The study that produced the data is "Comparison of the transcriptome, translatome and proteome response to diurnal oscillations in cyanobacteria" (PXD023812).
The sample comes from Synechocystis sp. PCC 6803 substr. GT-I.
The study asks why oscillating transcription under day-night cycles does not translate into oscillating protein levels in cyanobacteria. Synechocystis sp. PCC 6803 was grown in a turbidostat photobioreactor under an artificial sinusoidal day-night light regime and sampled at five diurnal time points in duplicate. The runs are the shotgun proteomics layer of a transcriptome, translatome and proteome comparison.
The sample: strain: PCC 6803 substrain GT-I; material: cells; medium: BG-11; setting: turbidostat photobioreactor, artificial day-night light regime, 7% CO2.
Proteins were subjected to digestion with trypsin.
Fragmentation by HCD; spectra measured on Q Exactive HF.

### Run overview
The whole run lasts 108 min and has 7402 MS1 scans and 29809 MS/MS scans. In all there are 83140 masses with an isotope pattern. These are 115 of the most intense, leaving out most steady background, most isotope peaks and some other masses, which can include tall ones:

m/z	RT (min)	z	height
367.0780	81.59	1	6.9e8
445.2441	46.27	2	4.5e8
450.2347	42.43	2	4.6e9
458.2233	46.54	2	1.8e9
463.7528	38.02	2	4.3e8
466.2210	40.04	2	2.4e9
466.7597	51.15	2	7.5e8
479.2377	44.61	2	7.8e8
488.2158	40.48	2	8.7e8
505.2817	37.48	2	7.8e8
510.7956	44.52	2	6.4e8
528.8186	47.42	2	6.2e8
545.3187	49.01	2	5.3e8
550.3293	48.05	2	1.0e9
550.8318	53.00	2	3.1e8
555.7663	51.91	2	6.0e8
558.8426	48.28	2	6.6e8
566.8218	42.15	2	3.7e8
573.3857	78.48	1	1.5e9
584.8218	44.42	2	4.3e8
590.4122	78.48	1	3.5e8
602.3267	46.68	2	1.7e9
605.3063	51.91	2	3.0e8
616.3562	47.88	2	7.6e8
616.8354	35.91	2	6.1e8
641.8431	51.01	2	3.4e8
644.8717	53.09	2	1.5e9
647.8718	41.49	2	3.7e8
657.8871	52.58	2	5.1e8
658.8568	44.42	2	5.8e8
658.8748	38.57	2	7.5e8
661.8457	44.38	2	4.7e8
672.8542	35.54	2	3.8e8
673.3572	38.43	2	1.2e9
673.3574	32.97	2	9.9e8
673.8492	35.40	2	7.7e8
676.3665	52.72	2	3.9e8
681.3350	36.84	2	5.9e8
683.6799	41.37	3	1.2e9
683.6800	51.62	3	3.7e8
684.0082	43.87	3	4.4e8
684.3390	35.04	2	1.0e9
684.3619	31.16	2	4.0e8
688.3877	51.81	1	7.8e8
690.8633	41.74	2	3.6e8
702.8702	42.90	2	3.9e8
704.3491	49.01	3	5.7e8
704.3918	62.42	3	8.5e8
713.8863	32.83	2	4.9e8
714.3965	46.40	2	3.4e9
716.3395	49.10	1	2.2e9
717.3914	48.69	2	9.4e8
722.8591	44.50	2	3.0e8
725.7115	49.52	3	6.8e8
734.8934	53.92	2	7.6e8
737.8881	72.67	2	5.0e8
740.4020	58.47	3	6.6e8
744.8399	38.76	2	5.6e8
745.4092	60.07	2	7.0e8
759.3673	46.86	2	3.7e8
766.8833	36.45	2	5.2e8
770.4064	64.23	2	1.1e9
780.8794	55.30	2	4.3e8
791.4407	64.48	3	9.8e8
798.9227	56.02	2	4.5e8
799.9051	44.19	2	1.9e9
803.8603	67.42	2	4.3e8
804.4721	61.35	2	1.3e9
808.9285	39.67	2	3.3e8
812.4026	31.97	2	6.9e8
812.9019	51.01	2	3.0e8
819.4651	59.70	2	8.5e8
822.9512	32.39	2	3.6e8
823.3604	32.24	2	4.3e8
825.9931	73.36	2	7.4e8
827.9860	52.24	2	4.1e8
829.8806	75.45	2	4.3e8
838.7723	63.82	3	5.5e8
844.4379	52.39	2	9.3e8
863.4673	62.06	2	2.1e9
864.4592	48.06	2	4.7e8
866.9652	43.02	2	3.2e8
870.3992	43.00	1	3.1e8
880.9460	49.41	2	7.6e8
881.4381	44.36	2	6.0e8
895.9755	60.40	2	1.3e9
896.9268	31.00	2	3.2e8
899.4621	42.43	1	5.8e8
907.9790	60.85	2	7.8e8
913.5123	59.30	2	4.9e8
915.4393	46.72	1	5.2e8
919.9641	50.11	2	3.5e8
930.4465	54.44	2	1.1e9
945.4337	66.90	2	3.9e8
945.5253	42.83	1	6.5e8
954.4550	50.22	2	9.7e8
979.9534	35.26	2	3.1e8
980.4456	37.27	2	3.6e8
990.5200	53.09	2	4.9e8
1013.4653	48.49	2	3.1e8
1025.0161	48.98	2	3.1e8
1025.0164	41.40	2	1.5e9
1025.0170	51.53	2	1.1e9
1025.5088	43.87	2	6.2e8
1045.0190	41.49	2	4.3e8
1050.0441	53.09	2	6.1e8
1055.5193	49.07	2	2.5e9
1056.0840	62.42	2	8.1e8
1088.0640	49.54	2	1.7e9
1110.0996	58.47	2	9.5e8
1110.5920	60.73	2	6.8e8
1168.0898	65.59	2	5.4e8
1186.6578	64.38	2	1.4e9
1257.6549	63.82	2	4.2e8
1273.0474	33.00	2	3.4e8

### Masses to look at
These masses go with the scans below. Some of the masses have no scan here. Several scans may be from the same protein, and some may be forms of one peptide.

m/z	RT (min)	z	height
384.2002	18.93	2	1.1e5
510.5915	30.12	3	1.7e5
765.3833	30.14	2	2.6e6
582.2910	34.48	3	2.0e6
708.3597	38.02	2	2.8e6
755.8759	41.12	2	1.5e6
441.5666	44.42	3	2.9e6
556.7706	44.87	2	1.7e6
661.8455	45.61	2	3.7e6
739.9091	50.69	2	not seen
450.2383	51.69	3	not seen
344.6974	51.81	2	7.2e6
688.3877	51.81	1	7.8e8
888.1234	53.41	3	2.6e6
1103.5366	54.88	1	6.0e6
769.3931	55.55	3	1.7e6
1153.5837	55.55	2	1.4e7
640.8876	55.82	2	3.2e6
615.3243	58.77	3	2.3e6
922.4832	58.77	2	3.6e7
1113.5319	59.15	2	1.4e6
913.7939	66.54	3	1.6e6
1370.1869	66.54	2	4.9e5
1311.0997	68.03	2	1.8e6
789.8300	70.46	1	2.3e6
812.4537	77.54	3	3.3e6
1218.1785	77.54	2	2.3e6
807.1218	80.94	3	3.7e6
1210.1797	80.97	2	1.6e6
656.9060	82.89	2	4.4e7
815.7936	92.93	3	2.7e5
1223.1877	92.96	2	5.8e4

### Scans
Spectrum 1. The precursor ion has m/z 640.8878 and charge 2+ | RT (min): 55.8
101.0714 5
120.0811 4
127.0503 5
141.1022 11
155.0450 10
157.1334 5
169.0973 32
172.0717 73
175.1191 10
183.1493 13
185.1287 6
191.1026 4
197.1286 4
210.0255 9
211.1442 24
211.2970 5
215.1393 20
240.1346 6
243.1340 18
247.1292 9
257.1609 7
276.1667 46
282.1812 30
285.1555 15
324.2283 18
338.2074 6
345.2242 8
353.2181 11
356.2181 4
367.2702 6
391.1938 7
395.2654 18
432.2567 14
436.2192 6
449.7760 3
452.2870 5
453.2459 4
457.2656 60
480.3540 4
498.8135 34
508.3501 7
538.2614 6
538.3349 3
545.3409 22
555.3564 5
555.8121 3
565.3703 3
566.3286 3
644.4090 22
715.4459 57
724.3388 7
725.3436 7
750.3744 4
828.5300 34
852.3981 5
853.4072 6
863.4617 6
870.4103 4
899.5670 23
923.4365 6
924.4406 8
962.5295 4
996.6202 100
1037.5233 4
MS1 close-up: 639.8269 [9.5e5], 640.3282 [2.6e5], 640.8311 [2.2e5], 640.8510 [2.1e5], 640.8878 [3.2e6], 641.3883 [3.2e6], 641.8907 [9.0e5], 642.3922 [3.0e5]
Fragment ions: 175.1191 (y1 +R), 345.2242 (y3 +GI), 432.2567 (y4 +S), 545.3409 (y5 +L), 644.4090 (y6 +V), 715.4459 (y7 +A), 828.5300 (y8 +I), 899.5670 (y9 +A), 996.6202 (y10 +P), 498.8135 (y10^2), 555.3564 (y11^2 +L), 172.0717 (b2 +GN), 285.1555 (b3 +L), 453.2459 (b5 +PA), 566.3286 (b6 +I), 155.0450 (b2-17), 436.2192 (b5-17), 257.1609 (a3), 538.3349 (a6), 141.1022 (internal PA-28), 157.1334 (internal AI-28), 169.0973 (internal PA), 183.1493 (internal LP-28), 185.1287 (internal AI), 211.1442 (internal LP), 282.1812 (internal LPA), 353.2181 (internal PAIA), 395.2654 (internal LPAI), 452.2870 (internal PAIAV), 565.3703 (internal PAIAVL)
Plausible peptides: {"GNLPAIAVLSGIR": "99%"}
Protein: Slr0586 protein (slr0586, P74722)

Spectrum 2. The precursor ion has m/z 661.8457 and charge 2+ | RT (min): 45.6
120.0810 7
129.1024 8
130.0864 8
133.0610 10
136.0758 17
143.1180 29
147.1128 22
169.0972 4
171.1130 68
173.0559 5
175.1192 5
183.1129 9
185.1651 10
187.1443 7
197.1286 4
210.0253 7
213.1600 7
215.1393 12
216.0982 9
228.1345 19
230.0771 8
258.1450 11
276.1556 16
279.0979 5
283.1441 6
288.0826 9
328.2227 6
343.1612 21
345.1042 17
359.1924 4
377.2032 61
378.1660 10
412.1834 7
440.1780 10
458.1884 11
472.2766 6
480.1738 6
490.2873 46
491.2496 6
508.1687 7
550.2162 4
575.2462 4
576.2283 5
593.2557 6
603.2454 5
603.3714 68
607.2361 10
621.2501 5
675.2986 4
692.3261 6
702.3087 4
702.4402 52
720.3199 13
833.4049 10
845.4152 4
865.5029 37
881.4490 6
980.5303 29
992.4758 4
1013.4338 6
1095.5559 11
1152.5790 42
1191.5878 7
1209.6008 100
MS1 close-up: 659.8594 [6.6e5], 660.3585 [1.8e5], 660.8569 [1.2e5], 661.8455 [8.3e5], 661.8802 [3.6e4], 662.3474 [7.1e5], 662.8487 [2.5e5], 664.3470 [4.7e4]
Fragment ions: 147.1128 (y1 +K), 276.1556 (y2 +E), 377.2032 (y3 +T), 490.2873 (y4 +L), 603.3714 (y5 +L), 702.4402 (y6 +V), 865.5029 (y7 +Y), 980.5303 (y8 +D), 1095.5559 (y9 +D), 1152.5790 (y10 +G), 1209.6008 (y11 +G), 171.1130 (b2 +LG), 228.1345 (b3 +G), 343.1612 (b4 +D), 458.1884 (b5 +D), 621.2501 (b6 +Y), 720.3199 (b7 +V), 833.4049 (b8 +L), 129.1024 (y1-18), 130.0864 (y1-17), 258.1450 (y2-18), 359.1924 (y3-18), 472.2766 (y4-18), 1191.5878 (y11-18), 440.1780 (b5-18), 603.2454 (b6-18), 702.3087 (b7-18), 143.1180 (a2), 593.2557 (a6), 692.3261 (a7), 173.0559 (internal GD), 185.1651 (internal VL-28), 187.1443 (internal LT-28), 197.1286 (internal LT-18), 213.1600 (internal VL), 215.1393 (internal LT), 230.0771 (internal GGD), 279.0979 (internal DY), 288.0826 (internal GDD), 328.2227 (internal LLT), 345.1042 (internal GGDD), 378.1660 (internal DYV), 491.2496 (internal DYVL), 136.0758 (Y immonium)
Plausible peptides: {"LGGDDYVLLTEK": "99%"}
Protein: Co-chaperonin GroES (groES, Q05971)

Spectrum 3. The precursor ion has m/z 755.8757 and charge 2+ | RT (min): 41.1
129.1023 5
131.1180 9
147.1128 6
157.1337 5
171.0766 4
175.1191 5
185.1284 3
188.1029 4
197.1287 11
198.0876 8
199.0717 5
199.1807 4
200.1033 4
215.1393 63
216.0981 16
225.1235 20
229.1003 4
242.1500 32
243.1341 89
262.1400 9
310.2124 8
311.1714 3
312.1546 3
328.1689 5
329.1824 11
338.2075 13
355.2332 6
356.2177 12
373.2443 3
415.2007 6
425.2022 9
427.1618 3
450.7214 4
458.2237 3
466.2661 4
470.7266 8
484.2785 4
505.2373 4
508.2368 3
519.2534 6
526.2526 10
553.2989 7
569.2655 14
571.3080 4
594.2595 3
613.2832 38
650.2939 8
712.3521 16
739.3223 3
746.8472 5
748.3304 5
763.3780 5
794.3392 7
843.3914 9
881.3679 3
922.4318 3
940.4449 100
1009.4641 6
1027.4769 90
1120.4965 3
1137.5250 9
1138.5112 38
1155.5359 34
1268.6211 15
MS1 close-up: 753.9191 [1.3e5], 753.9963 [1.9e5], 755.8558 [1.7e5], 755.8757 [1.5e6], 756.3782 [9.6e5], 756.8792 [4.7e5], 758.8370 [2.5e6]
Fragment ions: 147.1128 (y1 +K), 262.1400 (y2 +D), 425.2022 (y3 +Y), 526.2526 (y4 +T), 613.2832 (y5 +S), 712.3521 (y6 +V), 843.3914 (y7 +M), 940.4449 (y8 +P), 470.7266 (y8^2), 1027.4769 (y9 +S), 1155.5359 (y10 +Q), 1268.6211 (y11 +I), 243.1341 (b2 +EL), 356.2177 (b3 +I), 484.2785 (b4 +Q), 571.3080 (b5 +S), 129.1023 (y1-18), 508.2368 (y4-18), 922.4318 (y8-18), 1009.4641 (y9-18), 505.2373 (y9-18^2), 1137.5250 (y10-18), 1138.5112 (y10-17), 569.2655 (y10-18^2), 225.1235 (b2-18), 338.2075 (b3-18), 466.2661 (b4-18), 553.2989 (b5-18), 215.1393 (a2), 188.1029 (internal QS-28), 198.0876 (internal QS-18), 216.0981 (internal QS), 229.1003 (internal PM), 242.1500 (internal IQ), 311.1714 (internal IQS-18), 328.1689 (internal PMV), 329.1824 (internal IQS), 355.2332 (internal LIQ), 415.2007 (internal SPMV)
Plausible peptides: {"ELIQSPMVSTYDK": "99%"}
Protein: 2,3-bisphosphoglycerate-independent phosphoglycerate mutase (gpmI, P74507)

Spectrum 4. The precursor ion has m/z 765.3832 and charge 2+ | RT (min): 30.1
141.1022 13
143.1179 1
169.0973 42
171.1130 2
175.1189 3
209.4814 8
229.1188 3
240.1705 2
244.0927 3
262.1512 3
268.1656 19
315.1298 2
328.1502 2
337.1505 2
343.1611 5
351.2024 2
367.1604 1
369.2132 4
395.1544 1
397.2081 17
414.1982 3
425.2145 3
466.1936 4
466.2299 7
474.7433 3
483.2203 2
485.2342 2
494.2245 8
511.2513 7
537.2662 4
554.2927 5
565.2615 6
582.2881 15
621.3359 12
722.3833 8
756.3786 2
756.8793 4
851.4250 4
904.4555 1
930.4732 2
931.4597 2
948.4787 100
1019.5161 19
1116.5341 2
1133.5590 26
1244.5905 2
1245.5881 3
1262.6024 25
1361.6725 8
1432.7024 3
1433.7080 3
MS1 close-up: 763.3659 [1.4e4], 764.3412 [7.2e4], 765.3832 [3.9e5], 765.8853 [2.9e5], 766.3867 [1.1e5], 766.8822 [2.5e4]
Fragment ions: 175.1189 (y1 +R), 262.1512 (y2 +S), 425.2145 (y3 +Y), 621.3359 (y5 +PV), 722.3833 (y6 +T), 851.4250 (y7 +E), 948.4787 (y8 +P), 474.7433 (y8^2), 1019.5161 (y9 +A), 1133.5590 (y10 +N), 1262.6024 (y11 +E), 1361.6725 (y12 +V), 1432.7024 (y13 +A), 169.0973 (b2 +PA), 268.1656 (b3 +V), 397.2081 (b4 +E), 511.2513 (b5 +N), 582.2881 (b6 +A), 930.4732 (y8-18), 931.4597 (y8-17), 466.2299 (y8-17^2), 1116.5341 (y10-17), 1244.5905 (y11-18), 494.2245 (b5-17), 565.2615 (b6-17), 141.1022 (a2), 240.1705 (a3), 369.2132 (a4), 554.2927 (a6), 756.3786 (precursor-18^2), 143.1179 (internal AV-28), 171.1130 (internal AV), 229.1188 (internal VE), 244.0927 (internal EN), 315.1298 (internal ENA), 328.1502 (internal PET), 343.1611 (internal VEN), 414.1982 (internal AVEN), 1245.5881 (y11-18 iso1), 1433.7080 (y13 iso1)
Plausible peptides: {"PAVENAPETPVYSR": "99%"}
Protein: Probable peptidyl-prolyl cis-trans isomerase sll0227 (sll0227, P72704)

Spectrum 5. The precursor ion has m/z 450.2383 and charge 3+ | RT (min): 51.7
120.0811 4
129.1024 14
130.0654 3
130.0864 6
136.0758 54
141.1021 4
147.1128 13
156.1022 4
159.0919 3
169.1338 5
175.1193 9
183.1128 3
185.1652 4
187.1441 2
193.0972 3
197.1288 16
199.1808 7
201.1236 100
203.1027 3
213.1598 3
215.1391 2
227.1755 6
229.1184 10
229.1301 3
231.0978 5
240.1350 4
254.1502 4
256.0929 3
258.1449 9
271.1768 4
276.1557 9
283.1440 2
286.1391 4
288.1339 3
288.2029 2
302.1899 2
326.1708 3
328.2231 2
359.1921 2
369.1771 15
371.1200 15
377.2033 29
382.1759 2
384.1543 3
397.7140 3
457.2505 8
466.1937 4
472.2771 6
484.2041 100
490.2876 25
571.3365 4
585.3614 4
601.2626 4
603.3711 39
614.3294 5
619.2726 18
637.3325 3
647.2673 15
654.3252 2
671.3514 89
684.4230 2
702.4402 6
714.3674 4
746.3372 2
Compared with scan 2, this peptide measures about 26.02 Da heavier. Recurring here: scan 2's y1, y2, y3, y4, y5 and y6. Shifted by that mass: that scan's b2 to 197.1288, b3 to 254.1502, b4 to 369.1771, b5 to 484.2041, b6 to 647.2673.
Fragment ions: 147.1128 (y1 +K), 276.1557 (y2 +E), 377.2033 (y3 +T), 490.2876 (y4 +L), 603.3711 (y5 +L), 302.1899 (y5^2), 702.4402 (y6 +V), 197.1288 (b2 +(+26.02)-LG), 254.1502 (b3 +G), 369.1771 (b4 +D), 484.2041 (b5 +D), 647.2673 (b6 +Y), 746.3372 (b7 +V), 129.1024 (y1-18), 130.0864 (y1-17), 258.1449 (y2-18), 359.1921 (y3-18), 472.2771 (y4-18), 585.3614 (y5-18), 684.4230 (y6-18), 466.1937 (b5-18), 169.1338 (a2), 619.2726 (a6), 185.1652 (internal VL-28), 187.1441 (internal LT-28), 199.1808 (internal LL-28), 203.1027 (internal TE-28), 213.1598 (internal VL), 215.1391 (internal LT), 227.1755 (internal LL), 231.0978 (internal TE), 328.2231 (internal LLT), 136.0758 (Y immonium)
Plausible peptides: {"(+26.02)-LGGDDYVLLTEK": "90%"}
Protein: Co-chaperonin GroES (groES, Q05971)

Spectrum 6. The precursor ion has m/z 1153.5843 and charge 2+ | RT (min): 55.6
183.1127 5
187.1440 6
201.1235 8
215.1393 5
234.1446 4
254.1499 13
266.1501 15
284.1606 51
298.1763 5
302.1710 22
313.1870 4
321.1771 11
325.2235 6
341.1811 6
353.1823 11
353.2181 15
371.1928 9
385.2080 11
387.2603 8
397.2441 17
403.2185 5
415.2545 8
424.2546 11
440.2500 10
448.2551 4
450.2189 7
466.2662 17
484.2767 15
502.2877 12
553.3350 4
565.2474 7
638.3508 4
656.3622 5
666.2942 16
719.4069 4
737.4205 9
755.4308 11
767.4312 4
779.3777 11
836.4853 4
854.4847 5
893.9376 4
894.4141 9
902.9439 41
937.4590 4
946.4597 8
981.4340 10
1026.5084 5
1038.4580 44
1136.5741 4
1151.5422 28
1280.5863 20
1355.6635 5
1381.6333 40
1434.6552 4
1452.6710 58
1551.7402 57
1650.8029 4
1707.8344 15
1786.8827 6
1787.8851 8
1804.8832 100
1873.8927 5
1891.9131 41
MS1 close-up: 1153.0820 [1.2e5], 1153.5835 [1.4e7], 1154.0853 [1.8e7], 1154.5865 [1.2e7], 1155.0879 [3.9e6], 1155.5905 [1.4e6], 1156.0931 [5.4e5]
Fragment ions: 234.1446 (y2 +SK), 321.1771 (y3 +S), 450.2189 (y4 +E), 565.2474 (y5 +D), 666.2942 (y6 +T), 779.3777 (y7 +I), 981.4340 (y9 +SD), 1038.4580 (y10 +G), 1151.5422 (y11 +L), 1280.5863 (y12 +E), 1381.6333 (y13 +T), 1452.6710 (y14 +A), 1551.7402 (y15 +V), 1650.8029 (y16 +V), 1707.8344 (y17 +G), 1804.8832 (y18 +P), 902.9439 (y18^2), 1891.9131 (y19 +S), 946.4597 (y19^2), 201.1235 (b2 +VT), 302.1710 (b3 +T), 415.2545 (b4 +I), 502.2877 (b5 +S), 656.3622 (b7 +PG), 755.4308 (b8 +V), 1434.6552 (y14-18), 1786.8827 (y18-18), 893.9376 (y18-18^2), 1873.8927 (y19-18), 937.4590 (y19-18^2), 183.1127 (b2-18), 284.1606 (b3-18), 397.2441 (b4-18), 484.2767 (b5-18), 638.3508 (b7-18), 737.4205 (b8-18), 836.4853 (b9-18), 387.2603 (a4), 187.1440 (internal TI-28), 215.1393 (internal TI), 254.1499 (internal PGV), 298.1763 (internal ISP), 341.1811 (internal SPGV), 353.2181 (internal PGVV), 403.2185 (internal TTIS), 424.2546 (internal PGVVA), 1787.8851 (y18-18 iso1)
Plausible peptides: {"VTTISPGVVATELGSDITDESSK": "99%"}
Protein: Slr0315 protein (slr0315, Q55922)

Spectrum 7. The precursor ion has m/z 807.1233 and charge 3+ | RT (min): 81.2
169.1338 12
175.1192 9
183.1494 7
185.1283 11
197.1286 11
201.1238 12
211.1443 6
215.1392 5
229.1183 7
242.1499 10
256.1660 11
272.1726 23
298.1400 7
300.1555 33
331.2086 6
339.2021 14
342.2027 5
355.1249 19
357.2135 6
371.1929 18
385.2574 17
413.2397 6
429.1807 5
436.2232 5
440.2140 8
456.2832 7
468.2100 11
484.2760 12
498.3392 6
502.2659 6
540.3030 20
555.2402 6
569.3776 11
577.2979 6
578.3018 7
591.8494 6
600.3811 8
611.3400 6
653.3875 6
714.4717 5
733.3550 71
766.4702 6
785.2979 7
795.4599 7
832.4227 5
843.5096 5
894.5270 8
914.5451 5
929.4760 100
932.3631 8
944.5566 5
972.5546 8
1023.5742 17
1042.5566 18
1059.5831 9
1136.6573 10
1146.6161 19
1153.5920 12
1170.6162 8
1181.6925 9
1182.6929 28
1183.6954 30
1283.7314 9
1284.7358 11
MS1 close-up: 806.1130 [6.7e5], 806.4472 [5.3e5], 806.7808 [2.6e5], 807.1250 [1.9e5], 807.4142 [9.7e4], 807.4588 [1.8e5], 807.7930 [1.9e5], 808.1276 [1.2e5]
Fragment ions: 436.2232 (y4), 733.3550 (y7 +PAE), 832.4227 (y8 +V), 929.4760 (y9 +P), 1042.5566 (y10 +L), 1170.6162 (y11 +Q), 185.1283 (b2 +LA), 300.1555 (b3 +D), 413.2397 (b4 +I), 484.2760 (b5 +A), 795.4599 (b8 +PTI), 1023.5742 (b10 +LD), 1136.6573 (b11 +I), 1153.5920 (y11-17), 577.2979 (y11-17^2), 456.2832 (a5), 298.1400 (internal PAE), 339.2021 (internal QLP), 342.2027 (internal ILD), 371.1929 (internal ADIA), 429.1807 (internal PAEM), 540.3030 (internal PTILD), 653.3875 (internal PTILDI)
Plausible peptides: {"LADIAPTILDILQLPVPAEMTGK": "99%"}
Protein: 2,3-bisphosphoglycerate-independent phosphoglycerate mutase (gpmI, P74507)

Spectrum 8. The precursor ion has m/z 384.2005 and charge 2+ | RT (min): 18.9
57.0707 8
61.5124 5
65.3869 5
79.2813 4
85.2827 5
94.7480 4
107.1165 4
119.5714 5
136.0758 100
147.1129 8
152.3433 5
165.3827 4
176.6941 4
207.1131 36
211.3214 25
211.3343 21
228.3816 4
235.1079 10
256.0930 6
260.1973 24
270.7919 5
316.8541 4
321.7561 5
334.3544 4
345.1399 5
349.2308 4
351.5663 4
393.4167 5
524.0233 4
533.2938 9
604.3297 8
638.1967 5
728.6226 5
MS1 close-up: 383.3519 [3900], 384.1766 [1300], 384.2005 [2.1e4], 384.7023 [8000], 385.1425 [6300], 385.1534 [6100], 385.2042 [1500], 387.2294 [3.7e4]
Fragment ions: 147.1129 (y1 +K), 260.1973 (y2 +I), 533.2938 (y5 +GTD), 604.3297 (y6 +A), 235.1079 (b2 +YA), 207.1131 (a2), 345.1399 (internal AGTD), 136.0758 (Y immonium)
Plausible peptides: {"YAGTDIK": "45%", "something unlisted": "55%"}
Protein: Co-chaperonin GroES (groES, Q05971), if the peptide is right

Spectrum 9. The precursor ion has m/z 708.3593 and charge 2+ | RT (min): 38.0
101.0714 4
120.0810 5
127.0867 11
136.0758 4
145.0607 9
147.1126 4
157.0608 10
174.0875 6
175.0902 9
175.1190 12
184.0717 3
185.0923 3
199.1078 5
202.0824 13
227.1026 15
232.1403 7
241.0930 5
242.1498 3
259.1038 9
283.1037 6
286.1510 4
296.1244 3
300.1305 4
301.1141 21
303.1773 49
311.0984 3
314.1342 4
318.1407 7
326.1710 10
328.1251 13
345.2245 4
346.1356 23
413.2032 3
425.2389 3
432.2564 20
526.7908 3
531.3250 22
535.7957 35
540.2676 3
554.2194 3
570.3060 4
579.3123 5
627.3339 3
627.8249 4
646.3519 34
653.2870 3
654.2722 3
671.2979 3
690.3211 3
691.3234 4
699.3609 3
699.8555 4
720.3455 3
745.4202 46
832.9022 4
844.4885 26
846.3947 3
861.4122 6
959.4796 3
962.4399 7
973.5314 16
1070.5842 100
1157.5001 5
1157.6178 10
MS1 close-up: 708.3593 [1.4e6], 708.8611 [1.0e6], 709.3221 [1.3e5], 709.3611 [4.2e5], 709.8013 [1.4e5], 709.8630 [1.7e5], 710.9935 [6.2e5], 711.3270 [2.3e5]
Fragment ions: 175.1190 (y1 +R), 232.1403 (y2 +G), 345.2245 (y3 +L), 432.2564 (y4 +S), 531.3250 (y5 +V), 646.3519 (y6 +D), 745.4202 (y7 +V), 844.4885 (y8 +V), 973.5314 (y9 +E), 1070.5842 (y10 +P), 535.7957 (y10^2), 1157.6178 (y11 +S), 579.3123 (y11^2), 145.0607 (b2 +GS), 259.1038 (b3 +N), 346.1356 (b4 +S), 671.2979 (b7 +PEV), 526.7908 (y10-18^2), 570.3060 (y11-18^2), 627.3339 (y12-18^2), 627.8249 (y12-17^2), 241.0930 (b3-18), 328.1251 (b4-18), 554.2194 (b6-18), 653.2870 (b7-18), 654.2722 (b7-17), 318.1407 (a4), 699.3609 (precursor-18^2), 174.0875 (internal SN-28), 184.0717 (internal SN-18), 185.0923 (internal SP), 199.1078 (internal PE-28), 202.0824 (internal SN), 227.1026 (internal PE), 296.1244 (internal SPE-18), 314.1342 (internal SPE), 326.1710 (internal PEV), 413.2032 (internal SPEV), 425.2389 (internal PEVV), 540.2676 (internal PEVVD)
Plausible peptides: {"GSNSPEVVDVSLGR": "99%"}
Protein: Sll7044 protein (sll7044, Q6ZEF4)

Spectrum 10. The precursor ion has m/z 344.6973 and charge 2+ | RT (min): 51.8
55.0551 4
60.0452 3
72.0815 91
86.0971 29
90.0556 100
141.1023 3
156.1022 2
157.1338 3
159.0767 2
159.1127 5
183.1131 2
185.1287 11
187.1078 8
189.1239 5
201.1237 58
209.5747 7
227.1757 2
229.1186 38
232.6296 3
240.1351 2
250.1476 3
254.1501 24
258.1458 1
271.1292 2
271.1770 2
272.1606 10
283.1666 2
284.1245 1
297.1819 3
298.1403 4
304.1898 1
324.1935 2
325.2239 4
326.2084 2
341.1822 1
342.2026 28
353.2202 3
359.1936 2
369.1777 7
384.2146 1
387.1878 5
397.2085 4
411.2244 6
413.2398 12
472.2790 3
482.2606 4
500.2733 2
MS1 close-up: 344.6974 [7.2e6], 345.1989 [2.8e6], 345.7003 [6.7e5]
Fragment ions: 90.0556 (y1 +A), 189.1239 (y2 +V), 229.1186 (b2 +DI), 342.2026 (b3 +L), 413.2398 (b4 +A), 500.2733 (b5 +S), 258.1458 (y3-18), 324.1935 (b3-18), 482.2606 (b5-18), 201.1237 (a2), 472.2790 (a5), 157.1338 (internal LA-28), 159.0767 (internal AS), 159.1127 (internal SV-28), 185.1287 (internal LA), 187.1078 (internal SV), 227.1757 (internal IL), 254.1501 (internal LAS-18), 272.1606 (internal LAS), 60.0452 (S immonium), 72.0815 (V immonium), 86.0971 (L/I immonium)
Plausible peptides: {"DILASVA": "98%"}
Protein: Co-chaperonin GroES (groES, Q05971)

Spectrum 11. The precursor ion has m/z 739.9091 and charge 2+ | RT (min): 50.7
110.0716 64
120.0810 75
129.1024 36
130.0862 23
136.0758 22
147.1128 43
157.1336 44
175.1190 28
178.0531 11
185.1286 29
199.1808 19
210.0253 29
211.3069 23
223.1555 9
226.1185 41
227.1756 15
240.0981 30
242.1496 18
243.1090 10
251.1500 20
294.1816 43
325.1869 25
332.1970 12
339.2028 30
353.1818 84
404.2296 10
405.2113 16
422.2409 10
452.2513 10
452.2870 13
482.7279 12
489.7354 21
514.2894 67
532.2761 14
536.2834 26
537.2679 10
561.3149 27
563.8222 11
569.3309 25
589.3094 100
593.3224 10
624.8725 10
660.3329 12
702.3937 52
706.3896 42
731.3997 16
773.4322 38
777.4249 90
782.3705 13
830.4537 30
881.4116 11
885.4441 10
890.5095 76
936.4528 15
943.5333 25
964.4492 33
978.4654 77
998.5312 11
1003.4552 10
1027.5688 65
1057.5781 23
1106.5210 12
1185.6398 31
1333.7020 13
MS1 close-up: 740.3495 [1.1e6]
Fragment ions: 147.1128 (y1 +K), 294.1816 (y2 +F), 422.2409 (y3 +Q), 536.2834 (y4 +N), 706.3896 (y6 +GL), 777.4249 (y7 +A), 890.5095 (y8 +L), 1027.5688 (y9 +H), 514.2894 (y9^2), 563.8222 (y10^2 +V), 240.0981 (b2 +(-17.03)-QQ), 353.1818 (b3 +L), 452.2513 (b4 +V), 589.3094 (b5 +H), 702.3937 (b6 +L), 773.4322 (b7 +A), 830.4537 (b8 +G), 943.5333 (b9 +L), 1057.5781 (b10 +N), 1185.6398 (b11 +Q), 593.3224 (b11^2), 129.1024 (y1-18), 130.0862 (y1-17), 404.2296 (y3-18), 405.2113 (y3-17), 325.1869 (a3), 561.3149 (a5), 731.3997 (precursor-17^2), 157.1336 (internal LA-28), 185.1286 (internal LA), 223.1555 (internal HL-28), 242.1496 (internal QL), 243.1090 (internal NQ), 251.1500 (internal HL), 110.0716 (H immonium), 120.0810 (F immonium)
Plausible peptides: {"(-17.03)-QQLVHLAGLNQFK": "99%"}
Protein: Slr0872 protein (slr0872, P73768)

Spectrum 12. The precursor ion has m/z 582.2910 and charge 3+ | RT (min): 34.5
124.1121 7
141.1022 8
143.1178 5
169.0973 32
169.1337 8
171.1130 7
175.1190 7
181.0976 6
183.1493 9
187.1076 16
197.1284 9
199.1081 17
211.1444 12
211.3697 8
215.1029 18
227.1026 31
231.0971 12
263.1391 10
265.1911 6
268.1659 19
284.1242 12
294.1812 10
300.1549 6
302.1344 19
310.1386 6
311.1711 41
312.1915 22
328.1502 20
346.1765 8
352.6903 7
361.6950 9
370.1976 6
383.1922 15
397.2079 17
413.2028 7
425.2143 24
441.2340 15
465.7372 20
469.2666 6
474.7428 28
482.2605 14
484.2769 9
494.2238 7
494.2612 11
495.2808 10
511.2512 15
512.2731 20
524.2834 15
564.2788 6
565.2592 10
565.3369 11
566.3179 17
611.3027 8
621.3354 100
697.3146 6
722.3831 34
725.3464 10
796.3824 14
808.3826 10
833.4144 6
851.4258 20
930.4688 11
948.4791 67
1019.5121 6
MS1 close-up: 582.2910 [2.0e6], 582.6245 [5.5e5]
Fragment ions: 175.1190 (y1 +R), 425.2143 (y3 +YS), 524.2834 (y4 +V), 621.3354 (y5 +P), 311.1711 (y5^2), 722.3831 (y6 +T), 361.6950 (y6^2), 851.4258 (y7 +E), 948.4791 (y8 +P), 474.7428 (y8^2), 1019.5121 (y9 +A), 215.1029 (b2 +VD), 383.1922 (b4 +PA), 482.2605 (b5 +V), 611.3027 (b6 +E), 725.3464 (b7 +N), 796.3824 (b8 +A), 352.6903 (y6-18^2), 833.4144 (y7-18), 930.4688 (y8-18), 465.7372 (y8-18^2), 187.1076 (a2), 141.1022 (internal PA-28), 143.1178 (internal AV-28), 169.0973 (internal PA), 169.1337 (internal PV-28), 171.1130 (internal AV), 181.0976 (internal TP-18), 197.1284 (internal PV), 199.1081 (internal TP), 227.1026 (internal PE), 231.0971 (internal ET), 263.1391 (internal VY), 268.1659 (internal PAV), 284.1242 (internal DPA), 300.1549 (internal AVE), 310.1386 (internal PET-18), 328.1502 (internal PET), 397.2079 (internal PAVE), 511.2512 (internal PAVEN)
Plausible peptides: {"VDPAVENAPETPVYSR via the M+1 peak": "99%"}
Protein: Probable peptidyl-prolyl cis-trans isomerase sll0227 (sll0227, P72704)

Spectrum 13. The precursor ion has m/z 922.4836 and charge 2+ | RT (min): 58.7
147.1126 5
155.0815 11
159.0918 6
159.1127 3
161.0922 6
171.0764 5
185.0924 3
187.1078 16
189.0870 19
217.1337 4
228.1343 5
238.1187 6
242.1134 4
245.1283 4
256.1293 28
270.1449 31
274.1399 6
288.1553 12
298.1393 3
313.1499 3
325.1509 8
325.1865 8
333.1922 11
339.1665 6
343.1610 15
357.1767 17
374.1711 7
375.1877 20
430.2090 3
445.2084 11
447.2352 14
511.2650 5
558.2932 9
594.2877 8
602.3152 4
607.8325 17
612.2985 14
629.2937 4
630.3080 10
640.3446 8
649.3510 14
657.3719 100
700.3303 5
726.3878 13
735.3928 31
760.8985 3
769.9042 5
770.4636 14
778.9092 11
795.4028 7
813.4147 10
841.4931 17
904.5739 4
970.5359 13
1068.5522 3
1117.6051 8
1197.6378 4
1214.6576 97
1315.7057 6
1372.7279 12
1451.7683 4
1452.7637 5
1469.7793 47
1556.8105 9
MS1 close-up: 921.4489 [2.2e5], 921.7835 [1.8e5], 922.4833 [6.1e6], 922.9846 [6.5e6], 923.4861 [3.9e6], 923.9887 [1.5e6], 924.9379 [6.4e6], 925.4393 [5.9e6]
Fragment ions: 147.1126 (y1 +K), 333.1922 (y2 +W), 447.2352 (y3 +N), 657.3719 (y5 +PL), 770.4636 (y6 +L), 841.4931 (y7 +A), 970.5359 (y8 +E), 1117.6051 (y9 +F), 1214.6576 (y10 +P), 607.8325 (y10^2), 1315.7057 (y11 +T), 1372.7279 (y12 +G), 1469.7793 (y13 +P), 735.3928 (y13^2), 1556.8105 (y14 +S), 778.9092 (y14^2), 189.0870 (b2 +TS), 288.1553 (b3 +V), 375.1877 (b4 +S), 630.3080 (b7 +PGT), 430.2090 (y3-17), 640.3446 (y5-17), 1197.6378 (y10-17), 649.3510 (y11-18^2), 1451.7683 (y13-18), 1452.7637 (y13-17), 726.3878 (y13-18^2), 769.9042 (y14-18^2), 171.0764 (b2-18), 270.1449 (b3-18), 357.1767 (b4-18), 612.2985 (b7-18), 161.0922 (a2), 602.3152 (a7), 155.0815 (internal PG), 159.1127 (internal SV-28), 185.0924 (internal SP), 187.1078 (internal SV), 217.1337 (internal PF-28), 228.1343 (internal LN), 238.1187 (internal PGT-18), 242.1134 (internal SPG), 245.1283 (internal PF), 256.1293 (internal PGT), 274.1399 (internal SVS), 325.1865 (internal PLN), 343.1610 (internal SPGT), 374.1711 (internal PFE), 445.2084 (internal PFEA), 511.2650 (internal PLNW), 558.2932 (internal PFEAL), 629.2937 (internal PGTPFE), 159.0918 (W immonium)
Plausible peptides: {"TSVSPGTPFEALPLNWK": "99%"}
Protein: Rubredoxin (rub, P73068)

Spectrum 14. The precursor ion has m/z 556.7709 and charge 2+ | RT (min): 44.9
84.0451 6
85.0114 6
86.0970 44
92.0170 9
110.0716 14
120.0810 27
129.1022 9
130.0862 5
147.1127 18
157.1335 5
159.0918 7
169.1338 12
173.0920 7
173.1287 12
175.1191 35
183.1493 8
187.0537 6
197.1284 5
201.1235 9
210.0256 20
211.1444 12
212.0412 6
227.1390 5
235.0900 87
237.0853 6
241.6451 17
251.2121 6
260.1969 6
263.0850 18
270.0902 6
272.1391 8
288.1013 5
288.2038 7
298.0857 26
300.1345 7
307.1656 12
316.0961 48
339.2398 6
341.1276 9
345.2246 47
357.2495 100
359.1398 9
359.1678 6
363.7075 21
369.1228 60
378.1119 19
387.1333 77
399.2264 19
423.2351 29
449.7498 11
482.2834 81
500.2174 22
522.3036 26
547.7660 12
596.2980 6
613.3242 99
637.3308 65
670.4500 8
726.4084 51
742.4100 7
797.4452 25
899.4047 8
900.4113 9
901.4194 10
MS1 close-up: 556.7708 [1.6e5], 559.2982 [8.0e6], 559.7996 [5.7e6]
Fragment ions: 175.1191 (y1 +R), 288.2038 (y2 +L), 345.2246 (y3 +G), 482.2834 (y4 +H), 613.3242 (y5 +M), 307.1656 (y5^2), 726.4084 (y6 +L), 363.7075 (y6^2), 797.4452 (y7 +A), 399.2264 (y7^2), 449.7498 (y8^2 +T), 316.0961 (b3 +C(+39.99)AT), 387.1333 (b4 +A), 500.2174 (b5 +L), 596.2980 (y5-17), 298.0857 (b3-18), 369.1228 (b4-18), 187.0537 (a2), 288.1013 (a3), 359.1398 (a4), 547.7660 (precursor-18^2), 173.0920 (internal AT), 86.0970 (L/I immonium), 110.0716 (H immonium)
Plausible peptides: {"C(+39.99)ATALMHGLR": "75%", "something unlisted": "25%"}
Protein: Sll0639 protein (sll0639, P72962), if the peptide is right

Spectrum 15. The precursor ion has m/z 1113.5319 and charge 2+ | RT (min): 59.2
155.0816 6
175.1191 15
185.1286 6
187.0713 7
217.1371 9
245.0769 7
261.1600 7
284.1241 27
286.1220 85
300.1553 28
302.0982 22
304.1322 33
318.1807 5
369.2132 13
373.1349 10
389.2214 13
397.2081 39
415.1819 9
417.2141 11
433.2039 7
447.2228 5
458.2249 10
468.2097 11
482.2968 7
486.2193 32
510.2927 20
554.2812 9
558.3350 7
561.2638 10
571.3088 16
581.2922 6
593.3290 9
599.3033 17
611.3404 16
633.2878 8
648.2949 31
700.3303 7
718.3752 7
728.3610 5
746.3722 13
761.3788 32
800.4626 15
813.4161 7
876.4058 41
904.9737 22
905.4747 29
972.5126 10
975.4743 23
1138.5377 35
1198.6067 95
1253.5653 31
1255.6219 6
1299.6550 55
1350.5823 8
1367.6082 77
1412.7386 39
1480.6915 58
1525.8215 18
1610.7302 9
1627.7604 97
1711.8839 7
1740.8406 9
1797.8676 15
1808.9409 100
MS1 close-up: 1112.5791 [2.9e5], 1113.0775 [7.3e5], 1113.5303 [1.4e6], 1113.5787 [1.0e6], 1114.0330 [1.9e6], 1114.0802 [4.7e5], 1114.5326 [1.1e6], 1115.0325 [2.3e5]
Fragment ions: 175.1191 (y1 +R), 433.2039 (y3 +EE), 561.2638 (y4 +Q), 648.2949 (y5 +S), 761.3788 (y6 +L), 876.4058 (y7 +D), 975.4743 (y8 +V), 1138.5377 (y9 +Y), 1253.5653 (y10 +D), 1367.6082 (y11 +N), 1480.6915 (y12 +L), 1627.7604 (y13 +F), 1740.8406 (y14 +I), 1797.8676 (y15 +G), 185.1286 (b2 +LA), 300.1553 (b3 +D), 486.2193 (b5 +EG), 599.3033 (b6 +I), 746.3722 (b7 +F), 1350.5823 (y11-17), 1610.7302 (y13-17), 468.2097 (b5-18), 581.2922 (b6-18), 728.3610 (b7-18), 458.2249 (a5), 571.3088 (a6), 718.3752 (a7), 187.0713 (internal AD), 245.0769 (internal DE), 261.1600 (internal IF), 302.0982 (internal DEG), 318.1807 (internal GIF), 373.1349 (internal ADEG), 415.1819 (internal DEGI), 447.2228 (internal EGIF)
Plausible peptides: {"LADEGIFLNDYVDLSQEER": "99%"}
Protein: Polyphosphate kinase (ppk, Q55898)
Probably co-isolated: ATMIPGEIITPEGDIELNVGR (2+, m/z 1113.08): 304.1322 (b3), 417.2141 (b4), 558.3350 (y5), 700.3303 (b7), 800.4626 (y7), 813.4161 (b8), 972.5126 (y9), 1198.6067 (y11), 1299.6550 (y12), 1412.7386 (y13), 1525.8215 (y14), 1711.8839 (y16), 1808.9409 (y17)

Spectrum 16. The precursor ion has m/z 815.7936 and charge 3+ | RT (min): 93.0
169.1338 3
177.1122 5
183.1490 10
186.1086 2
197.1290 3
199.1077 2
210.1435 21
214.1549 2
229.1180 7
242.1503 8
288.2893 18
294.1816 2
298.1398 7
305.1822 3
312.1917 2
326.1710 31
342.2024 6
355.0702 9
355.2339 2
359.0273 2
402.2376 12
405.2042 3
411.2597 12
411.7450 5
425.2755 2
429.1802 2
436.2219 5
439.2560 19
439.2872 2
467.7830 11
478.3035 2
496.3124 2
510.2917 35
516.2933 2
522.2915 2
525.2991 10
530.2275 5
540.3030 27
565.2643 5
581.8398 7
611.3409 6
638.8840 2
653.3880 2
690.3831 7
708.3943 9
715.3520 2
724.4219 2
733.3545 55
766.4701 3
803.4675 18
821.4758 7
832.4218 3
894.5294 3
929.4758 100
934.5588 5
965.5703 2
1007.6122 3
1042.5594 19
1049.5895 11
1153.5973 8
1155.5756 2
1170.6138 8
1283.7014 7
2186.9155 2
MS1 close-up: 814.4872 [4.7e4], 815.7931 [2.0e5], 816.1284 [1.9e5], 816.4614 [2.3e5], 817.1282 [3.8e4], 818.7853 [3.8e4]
Against scan 7, this peptide measures about 26.01 Da heavier. Recurring here: that scan's y4, y7, y8, y9, y10 and y11. Shifted by that mass: scan 7's b3 to 326.1710, b4 to 439.2560, b5 to 510.2917, b8 to 821.4758, b10 to 1049.5895.
Fragment ions: 305.1822 (y3 +TGK), 436.2219 (y4 +M), 565.2643 (y5 +E), 733.3545 (y7 +PA), 832.4218 (y8 +V), 929.4758 (y9 +P), 1042.5594 (y10 +L), 1170.6138 (y11 +Q), 1283.7014 (y12 +L), 326.1710 (b3 +(+26.02)-LAD), 439.2560 (b4 +I), 510.2917 (b5 +A), 708.3943 (b7 +PT), 821.4758 (b8 +I), 934.5588 (b9 +L), 1049.5895 (b10 +D), 1153.5973 (y11-17), 690.3831 (b7-18), 803.4675 (b8-18), 183.1490 (a2), 411.2597 (a4), 169.1338 (internal PV-28), 197.1290 (internal PV), 199.1077 (internal PT), 214.1549 (internal LQ-28), 229.1180 (internal DI), 242.1503 (internal LQ), 294.1816 (internal PVP), 298.1398 (internal PAE), 312.1917 (internal PTI), 342.2024 (internal ILD), 355.2339 (internal ILQ), 425.2755 (internal PTIL), 429.1802 (internal PAEM), 530.2275 (internal PAEMT), 540.3030 (internal PTILD), 653.3880 (internal PTILDI)
Plausible peptides: {"(+26.02)-LADIAPTILDILQLPVPAEMTGK": "85%", "something unlisted": "15%"}
Protein: 2,3-bisphosphoglycerate-independent phosphoglycerate mutase (gpmI, P74507)

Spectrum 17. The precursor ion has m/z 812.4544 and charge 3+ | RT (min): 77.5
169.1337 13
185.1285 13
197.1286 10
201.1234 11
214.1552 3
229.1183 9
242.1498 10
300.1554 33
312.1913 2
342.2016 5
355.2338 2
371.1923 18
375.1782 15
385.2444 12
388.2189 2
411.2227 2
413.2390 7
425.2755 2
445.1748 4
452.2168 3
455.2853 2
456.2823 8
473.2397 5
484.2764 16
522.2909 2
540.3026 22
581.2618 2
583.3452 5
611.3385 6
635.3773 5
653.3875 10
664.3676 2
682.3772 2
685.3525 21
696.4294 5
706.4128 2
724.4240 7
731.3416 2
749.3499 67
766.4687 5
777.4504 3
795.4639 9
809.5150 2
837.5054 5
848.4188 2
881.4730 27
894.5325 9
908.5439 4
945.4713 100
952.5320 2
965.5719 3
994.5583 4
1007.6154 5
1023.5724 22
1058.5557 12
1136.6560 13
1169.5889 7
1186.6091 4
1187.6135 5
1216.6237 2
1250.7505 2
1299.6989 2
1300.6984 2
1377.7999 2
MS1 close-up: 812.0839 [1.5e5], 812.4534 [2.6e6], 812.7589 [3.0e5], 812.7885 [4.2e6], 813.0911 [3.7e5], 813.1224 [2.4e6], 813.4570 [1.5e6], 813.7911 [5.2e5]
Against scan 7, this peptide measures about 15.99 Da heavier. Shared peaks include scan 7's b2, b3, b4, b5, b8, b10 and b11. Shifted by that mass: scan 7's y4 to 452.2168, y7 to 749.3499, y8 to 848.4188, y9 to 945.4713, y10 to 1058.5557.
Fragment ions: 452.2168 (y4), 581.2618 (y5 +E), 749.3499 (y7 +PA), 375.1782 (y7^2), 848.4188 (y8 +V), 945.4713 (y9 +P), 473.2397 (y9^2), 1058.5557 (y10 +L), 1186.6091 (y11 +Q), 1299.6989 (y12 +L), 185.1285 (b2 +LA), 300.1554 (b3 +D), 413.2390 (b4 +I), 484.2764 (b5 +A), 682.3772 (b7 +PT), 795.4639 (b8 +I), 908.5439 (b9 +L), 1023.5724 (b10 +D), 1136.6560 (b11 +I), 1377.7999 (b13 +LQ), 388.2189 (y4-64), 685.3525 (y7-64), 731.3416 (y7-18), 881.4730 (y9-64), 994.5583 (y10-64), 1169.5889 (y11-17), 664.3676 (b7-18), 777.4504 (b8-18), 385.2444 (a4), 456.2823 (a5), 169.1337 (internal PV-28), 197.1286 (internal PV), 201.1234 (internal DI-28), 214.1552 (internal LQ-28), 229.1183 (internal DI), 242.1498 (internal LQ), 312.1913 (internal PTI), 342.2016 (internal ILD), 355.2338 (internal ILQ), 371.1923 (internal ADIA), 425.2755 (internal PTIL), 445.1748 (internal PAEM(+15.99)), 455.2853 (internal ILDI), 540.3026 (internal PTILD), 653.3875 (internal PTILDI), 1187.6135 (y11 iso1), 1300.6984 (y12 iso1)
Plausible peptides: {"LADIAPTILDILQLPVPAEM(+15.99)TGK": "99%"}
Protein: 2,3-bisphosphoglycerate-independent phosphoglycerate mutase (gpmI, P74507)

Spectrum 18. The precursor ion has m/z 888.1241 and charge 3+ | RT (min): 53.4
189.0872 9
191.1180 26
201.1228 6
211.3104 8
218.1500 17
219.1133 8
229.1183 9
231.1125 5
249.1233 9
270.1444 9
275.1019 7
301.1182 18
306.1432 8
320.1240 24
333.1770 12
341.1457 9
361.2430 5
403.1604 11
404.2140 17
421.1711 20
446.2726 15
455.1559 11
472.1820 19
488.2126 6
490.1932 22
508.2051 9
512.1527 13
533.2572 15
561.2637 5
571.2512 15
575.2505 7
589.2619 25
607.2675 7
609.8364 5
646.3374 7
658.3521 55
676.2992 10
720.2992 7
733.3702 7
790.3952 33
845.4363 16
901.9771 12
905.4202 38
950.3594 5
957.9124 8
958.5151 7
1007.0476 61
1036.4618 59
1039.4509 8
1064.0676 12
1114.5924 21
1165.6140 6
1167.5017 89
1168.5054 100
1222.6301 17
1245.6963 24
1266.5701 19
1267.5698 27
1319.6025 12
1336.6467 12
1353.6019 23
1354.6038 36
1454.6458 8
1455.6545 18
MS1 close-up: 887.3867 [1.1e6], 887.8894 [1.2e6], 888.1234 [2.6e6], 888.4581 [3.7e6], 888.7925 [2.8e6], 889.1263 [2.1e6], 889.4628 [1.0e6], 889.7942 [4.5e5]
Fragment ions: -
Plausible peptides: unidentified

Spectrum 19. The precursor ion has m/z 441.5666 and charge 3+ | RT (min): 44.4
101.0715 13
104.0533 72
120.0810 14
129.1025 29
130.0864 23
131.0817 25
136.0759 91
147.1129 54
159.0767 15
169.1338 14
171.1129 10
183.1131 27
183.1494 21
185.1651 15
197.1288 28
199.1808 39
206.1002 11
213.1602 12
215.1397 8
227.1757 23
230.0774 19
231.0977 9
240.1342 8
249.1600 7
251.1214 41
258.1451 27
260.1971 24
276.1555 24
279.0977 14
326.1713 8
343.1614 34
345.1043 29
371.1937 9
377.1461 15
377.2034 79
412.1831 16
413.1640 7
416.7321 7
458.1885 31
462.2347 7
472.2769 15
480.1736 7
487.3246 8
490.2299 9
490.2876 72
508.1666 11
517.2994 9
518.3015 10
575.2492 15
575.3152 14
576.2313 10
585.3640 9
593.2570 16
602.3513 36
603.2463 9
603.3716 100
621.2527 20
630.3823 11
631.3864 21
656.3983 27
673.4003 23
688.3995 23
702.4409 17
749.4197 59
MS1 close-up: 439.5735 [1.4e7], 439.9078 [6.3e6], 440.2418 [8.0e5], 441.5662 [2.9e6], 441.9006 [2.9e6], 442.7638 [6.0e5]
The same neutral mass as scan 2, in a different charge state. Recurring here: scan 2's b5, b6, y1, y2, y3, y4, y5 and y6.
Fragment ions: 147.1129 (y1 +K), 276.1555 (y2 +E), 377.2034 (y3 +T), 490.2876 (y4 +L), 603.3716 (y5 +L), 702.4409 (y6 +V), 171.1129 (b2 +LG), 343.1614 (b4 +GD), 458.1885 (b5 +D), 621.2527 (b6 +Y), 129.1025 (y1-18), 130.0864 (y1-17), 258.1451 (y2-18), 472.2769 (y4-18), 585.3640 (y5-18), 603.2463 (b6-18), 593.2570 (a6), 185.1651 (internal VL-28), 197.1288 (internal LT-18), 199.1808 (internal LL-28), 213.1602 (internal VL), 215.1397 (internal LT), 227.1757 (internal LL), 230.0774 (internal GGD), 231.0977 (internal TE), 279.0977 (internal DY), 345.1043 (internal GGDD), 136.0759 (Y immonium)
Plausible peptides: {"LGGDDYVLLTEK": "99%"}
Protein: Co-chaperonin GroES (groES, Q05971)

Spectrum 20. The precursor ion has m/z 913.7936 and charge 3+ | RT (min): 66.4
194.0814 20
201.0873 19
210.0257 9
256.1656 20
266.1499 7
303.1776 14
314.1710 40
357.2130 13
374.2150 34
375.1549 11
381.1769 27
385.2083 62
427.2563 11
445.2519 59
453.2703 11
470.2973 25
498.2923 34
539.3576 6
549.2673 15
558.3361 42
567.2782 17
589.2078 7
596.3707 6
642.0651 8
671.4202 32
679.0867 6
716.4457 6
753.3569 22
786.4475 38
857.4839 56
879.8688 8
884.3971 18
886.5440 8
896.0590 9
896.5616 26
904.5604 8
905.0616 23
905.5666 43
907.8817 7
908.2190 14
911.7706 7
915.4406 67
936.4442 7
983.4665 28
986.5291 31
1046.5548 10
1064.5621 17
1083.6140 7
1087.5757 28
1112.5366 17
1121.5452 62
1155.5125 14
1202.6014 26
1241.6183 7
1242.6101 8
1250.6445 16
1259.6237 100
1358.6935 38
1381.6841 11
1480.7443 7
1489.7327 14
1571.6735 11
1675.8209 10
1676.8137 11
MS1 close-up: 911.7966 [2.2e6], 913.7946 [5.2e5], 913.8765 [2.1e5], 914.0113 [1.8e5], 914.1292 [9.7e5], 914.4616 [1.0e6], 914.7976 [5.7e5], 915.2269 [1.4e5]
Fragment ions: 303.1776 (y2 +QR), 374.2150 (y3 +A), 445.2519 (y4 +A), 558.3361 (y5 +L), 671.4202 (y6 +I), 786.4475 (y7 +D), 857.4839 (y8 +A), 986.5291 (y9 +E), 1087.5757 (y10 +T), 1202.6014 (y11 +D), 1259.6237 (y12 +G), 1358.6935 (y13 +V), 1489.7327 (y14 +M), 1675.8209 (y15 +W), 1121.5452 (y21^2), 1242.6101 (y23^2 +EL), 256.1656 (b3 +ALA), 385.2083 (b4 +E), 498.2923 (b5 +L), 1064.5621 (b11), 1250.6445 (b12 +W), 1381.6841 (b13 +M), 1480.7443 (b14 +V), 1241.6183 (y12-18), 1112.5366 (y21-18^2), 1046.5548 (b11-18), 357.2130 (a4), 470.2973 (a5), 201.0873 (internal AE), 266.1499 (internal PPA), 314.1710 (internal LAE), 381.1769 (internal PPAD), 427.2563 (internal LAEL), 567.2782 (internal PPADSV), 1676.8137 (y15 iso1)
Plausible peptides: {"ALAELPPADSVWMVGDTEADILAAQR": "99%"}
Protein: Slr0586 protein (slr0586, P74722)

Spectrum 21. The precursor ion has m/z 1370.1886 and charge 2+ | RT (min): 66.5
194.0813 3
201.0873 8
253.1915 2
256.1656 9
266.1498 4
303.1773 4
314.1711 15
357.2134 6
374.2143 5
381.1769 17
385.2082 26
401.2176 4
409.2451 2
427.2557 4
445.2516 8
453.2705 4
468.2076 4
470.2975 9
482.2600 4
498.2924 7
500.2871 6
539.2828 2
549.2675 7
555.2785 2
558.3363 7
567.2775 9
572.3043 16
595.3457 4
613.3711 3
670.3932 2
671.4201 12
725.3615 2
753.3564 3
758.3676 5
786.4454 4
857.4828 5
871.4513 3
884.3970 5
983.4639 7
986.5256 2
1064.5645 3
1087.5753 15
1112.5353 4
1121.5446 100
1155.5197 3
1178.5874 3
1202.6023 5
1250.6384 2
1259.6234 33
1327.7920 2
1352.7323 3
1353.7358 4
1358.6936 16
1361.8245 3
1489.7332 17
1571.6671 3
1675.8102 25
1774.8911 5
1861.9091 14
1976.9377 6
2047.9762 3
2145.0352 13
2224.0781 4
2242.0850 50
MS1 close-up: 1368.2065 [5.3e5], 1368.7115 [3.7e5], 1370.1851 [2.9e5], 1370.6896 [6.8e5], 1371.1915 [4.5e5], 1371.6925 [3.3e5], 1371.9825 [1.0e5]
Same neutral mass as scan 20, at another charge and at about the same time. Recurring here: that scan's y9, y10, y11, y12, y13, y14, y15 and y21^2.
Fragment ions: 303.1773 (y2 +QR), 374.2143 (y3 +A), 445.2516 (y4 +A), 558.3363 (y5 +L), 671.4201 (y6 +I), 786.4454 (y7 +D), 857.4828 (y8 +A), 986.5256 (y9 +E), 1087.5753 (y10 +T), 1202.6023 (y11 +D), 1259.6234 (y12 +G), 1358.6936 (y13 +V), 1489.7332 (y14 +M), 1675.8102 (y15 +W), 1774.8911 (y16 +V), 1861.9091 (y17 +S), 1976.9377 (y18 +D), 2047.9762 (y19 +A), 2145.0352 (y20 +P), 2242.0850 (y21 +P), 1121.5446 (y21^2), 256.1656 (b3 +ALA), 385.2082 (b4 +E), 498.2924 (b5 +L), 595.3457 (b6 +P), 1064.5645 (b11), 1250.6384 (b12 +W), 2224.0781 (y21-18), 1112.5353 (y21-18^2), 357.2134 (a4), 470.2975 (a5), 201.0873 (internal AE), 266.1498 (internal PPA), 314.1711 (internal LAE), 381.1769 (internal PPAD), 427.2557 (internal LAEL), 468.2076 (internal PPADS), 567.2775 (internal PPADSV)
Plausible peptides: {"ALAELPPADSVWMVGDTEADILAAQR": "99%"}
Protein: Slr0586 protein (slr0586, P74722)

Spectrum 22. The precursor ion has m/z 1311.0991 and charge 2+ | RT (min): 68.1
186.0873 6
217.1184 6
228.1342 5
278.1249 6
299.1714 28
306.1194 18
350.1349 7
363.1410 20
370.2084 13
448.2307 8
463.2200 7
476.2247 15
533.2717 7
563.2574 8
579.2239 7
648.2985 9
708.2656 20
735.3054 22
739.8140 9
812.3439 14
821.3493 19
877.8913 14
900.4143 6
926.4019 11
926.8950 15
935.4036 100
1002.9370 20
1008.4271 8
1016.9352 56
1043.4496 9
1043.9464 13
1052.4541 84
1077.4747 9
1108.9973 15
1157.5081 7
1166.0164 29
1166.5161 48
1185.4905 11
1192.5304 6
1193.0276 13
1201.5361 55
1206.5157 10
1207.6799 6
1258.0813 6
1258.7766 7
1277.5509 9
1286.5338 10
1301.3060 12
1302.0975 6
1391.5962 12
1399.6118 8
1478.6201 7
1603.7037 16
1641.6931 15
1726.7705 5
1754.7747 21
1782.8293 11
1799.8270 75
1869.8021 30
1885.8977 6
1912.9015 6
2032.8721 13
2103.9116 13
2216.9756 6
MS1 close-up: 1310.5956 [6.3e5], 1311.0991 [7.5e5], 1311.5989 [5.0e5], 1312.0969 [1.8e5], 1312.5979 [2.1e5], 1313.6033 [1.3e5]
Fragment ions: 1185.4905 (y10), 1286.5338 (y11 +T), 1399.6118 (y12 +L), 1603.7037 (y14 +GF), 1799.8270 (y16 +PV), 900.4143 (y16^2), 1912.9015 (y17 +I), 579.2239 (b6), 708.2656 (b7 +E), 821.3493 (b8 +I)
Plausible peptides: {"DMAGGFEIPVGFLTGC(+57.02)NDQAEYTK via the M+1 peak": "90%"}
Protein: Sll0639 protein (sll0639, P72962)

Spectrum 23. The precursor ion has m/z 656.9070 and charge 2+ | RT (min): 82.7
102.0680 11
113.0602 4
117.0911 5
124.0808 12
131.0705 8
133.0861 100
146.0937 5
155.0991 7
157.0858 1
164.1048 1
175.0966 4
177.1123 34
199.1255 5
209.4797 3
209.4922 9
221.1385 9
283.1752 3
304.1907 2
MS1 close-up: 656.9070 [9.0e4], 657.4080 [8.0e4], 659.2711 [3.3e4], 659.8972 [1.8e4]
Fragment ions: -
Plausible peptides: no peptide assigned

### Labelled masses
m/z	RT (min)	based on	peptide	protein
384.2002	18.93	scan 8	YAGTDIK (only a guess)	groES, if the peptide is right
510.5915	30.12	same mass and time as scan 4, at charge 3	PAVENAPETPVYSR	sll0227
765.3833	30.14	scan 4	PAVENAPETPVYSR	sll0227
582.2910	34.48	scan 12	VDPAVENAPETPVYSR via the M+1 peak	sll0227
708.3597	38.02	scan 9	GSNSPEVVDVSLGR	Sll7044 protein (Q6ZEF4)
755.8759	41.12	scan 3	ELIQSPMVSTYDK	gpmI
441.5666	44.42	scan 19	LGGDDYVLLTEK	groES
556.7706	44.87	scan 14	C(+39.99)ATALMHGLR (uncertain)	Sll0639 protein (P72962), if the peptide is right
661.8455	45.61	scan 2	LGGDDYVLLTEK	groES
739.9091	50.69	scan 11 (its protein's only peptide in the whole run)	(-17.03)-QQLVHLAGLNQFK	Slr0872 protein (P73768) (rests on one peptide)
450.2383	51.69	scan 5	(+26.02)-LGGDDYVLLTEK	groES
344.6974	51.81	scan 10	DILASVA	groES
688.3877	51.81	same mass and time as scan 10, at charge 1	DILASVA	groES
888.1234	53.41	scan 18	not assigned	-
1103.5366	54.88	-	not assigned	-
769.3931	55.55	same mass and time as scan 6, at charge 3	VTTISPGVVATELGSDITDESSK	Slr0315 protein (Q55922)
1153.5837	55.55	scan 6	VTTISPGVVATELGSDITDESSK	Slr0315 protein (Q55922)
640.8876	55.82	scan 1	GNLPAIAVLSGIR	Slr0586 protein (P74722)
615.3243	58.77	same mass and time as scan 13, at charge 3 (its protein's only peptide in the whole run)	TSVSPGTPFEALPLNWK	rub (rests on one peptide)
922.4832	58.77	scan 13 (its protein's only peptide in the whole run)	TSVSPGTPFEALPLNWK	rub (rests on one peptide)
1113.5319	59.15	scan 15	LADEGIFLNDYVDLSQEER	ppk
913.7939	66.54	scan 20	ALAELPPADSVWMVGDTEADILAAQR	Slr0586 protein (P74722)
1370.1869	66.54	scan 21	ALAELPPADSVWMVGDTEADILAAQR	Slr0586 protein (P74722)
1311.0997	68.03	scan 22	DMAGGFEIPVGFLTGC(+57.02)NDQAEYTK via the M+1 peak	Sll0639 protein (P72962)
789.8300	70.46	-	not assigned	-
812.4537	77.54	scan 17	LADIAPTILDILQLPVPAEM(+15.99)TGK	gpmI
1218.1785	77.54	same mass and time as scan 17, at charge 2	LADIAPTILDILQLPVPAEM(+15.99)TGK	gpmI
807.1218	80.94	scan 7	LADIAPTILDILQLPVPAEMTGK	gpmI
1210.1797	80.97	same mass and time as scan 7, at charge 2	LADIAPTILDILQLPVPAEMTGK	gpmI
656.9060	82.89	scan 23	likely an ethoxylated polymer, in a series 44.026 Da apart in neutral mass	-
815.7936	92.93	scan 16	(+26.02)-LADIAPTILDILQLPVPAEMTGK	gpmI
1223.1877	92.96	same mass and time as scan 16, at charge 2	(+26.02)-LADIAPTILDILQLPVPAEMTGK	gpmI

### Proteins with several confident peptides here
- Scans 1, 20 and 21: 2 peptides of Slr0586 protein (slr0586, P74722). These scans cover residues 188-226 of its 257 residues.
- Scans 2, 5, 10 and 19: 2 peptides of Co-chaperonin GroES (groES, Q05971). These scans cover residues 85-103 of its 103 residues. Scan 8 may belong here too.
- Scans 3, 7, 16 and 17: 2 peptides of 2,3-bisphosphoglycerate-independent phosphoglycerate mutase (gpmI, P74507). These scans cover residues 353-365 and 489-511 of its 532 residues.
- Scans 4 and 12: 2 peptides of Probable peptidyl-prolyl cis-trans isomerase sll0227 (sll0227, P72704). These scans cover residues 146-161 of its 246 residues.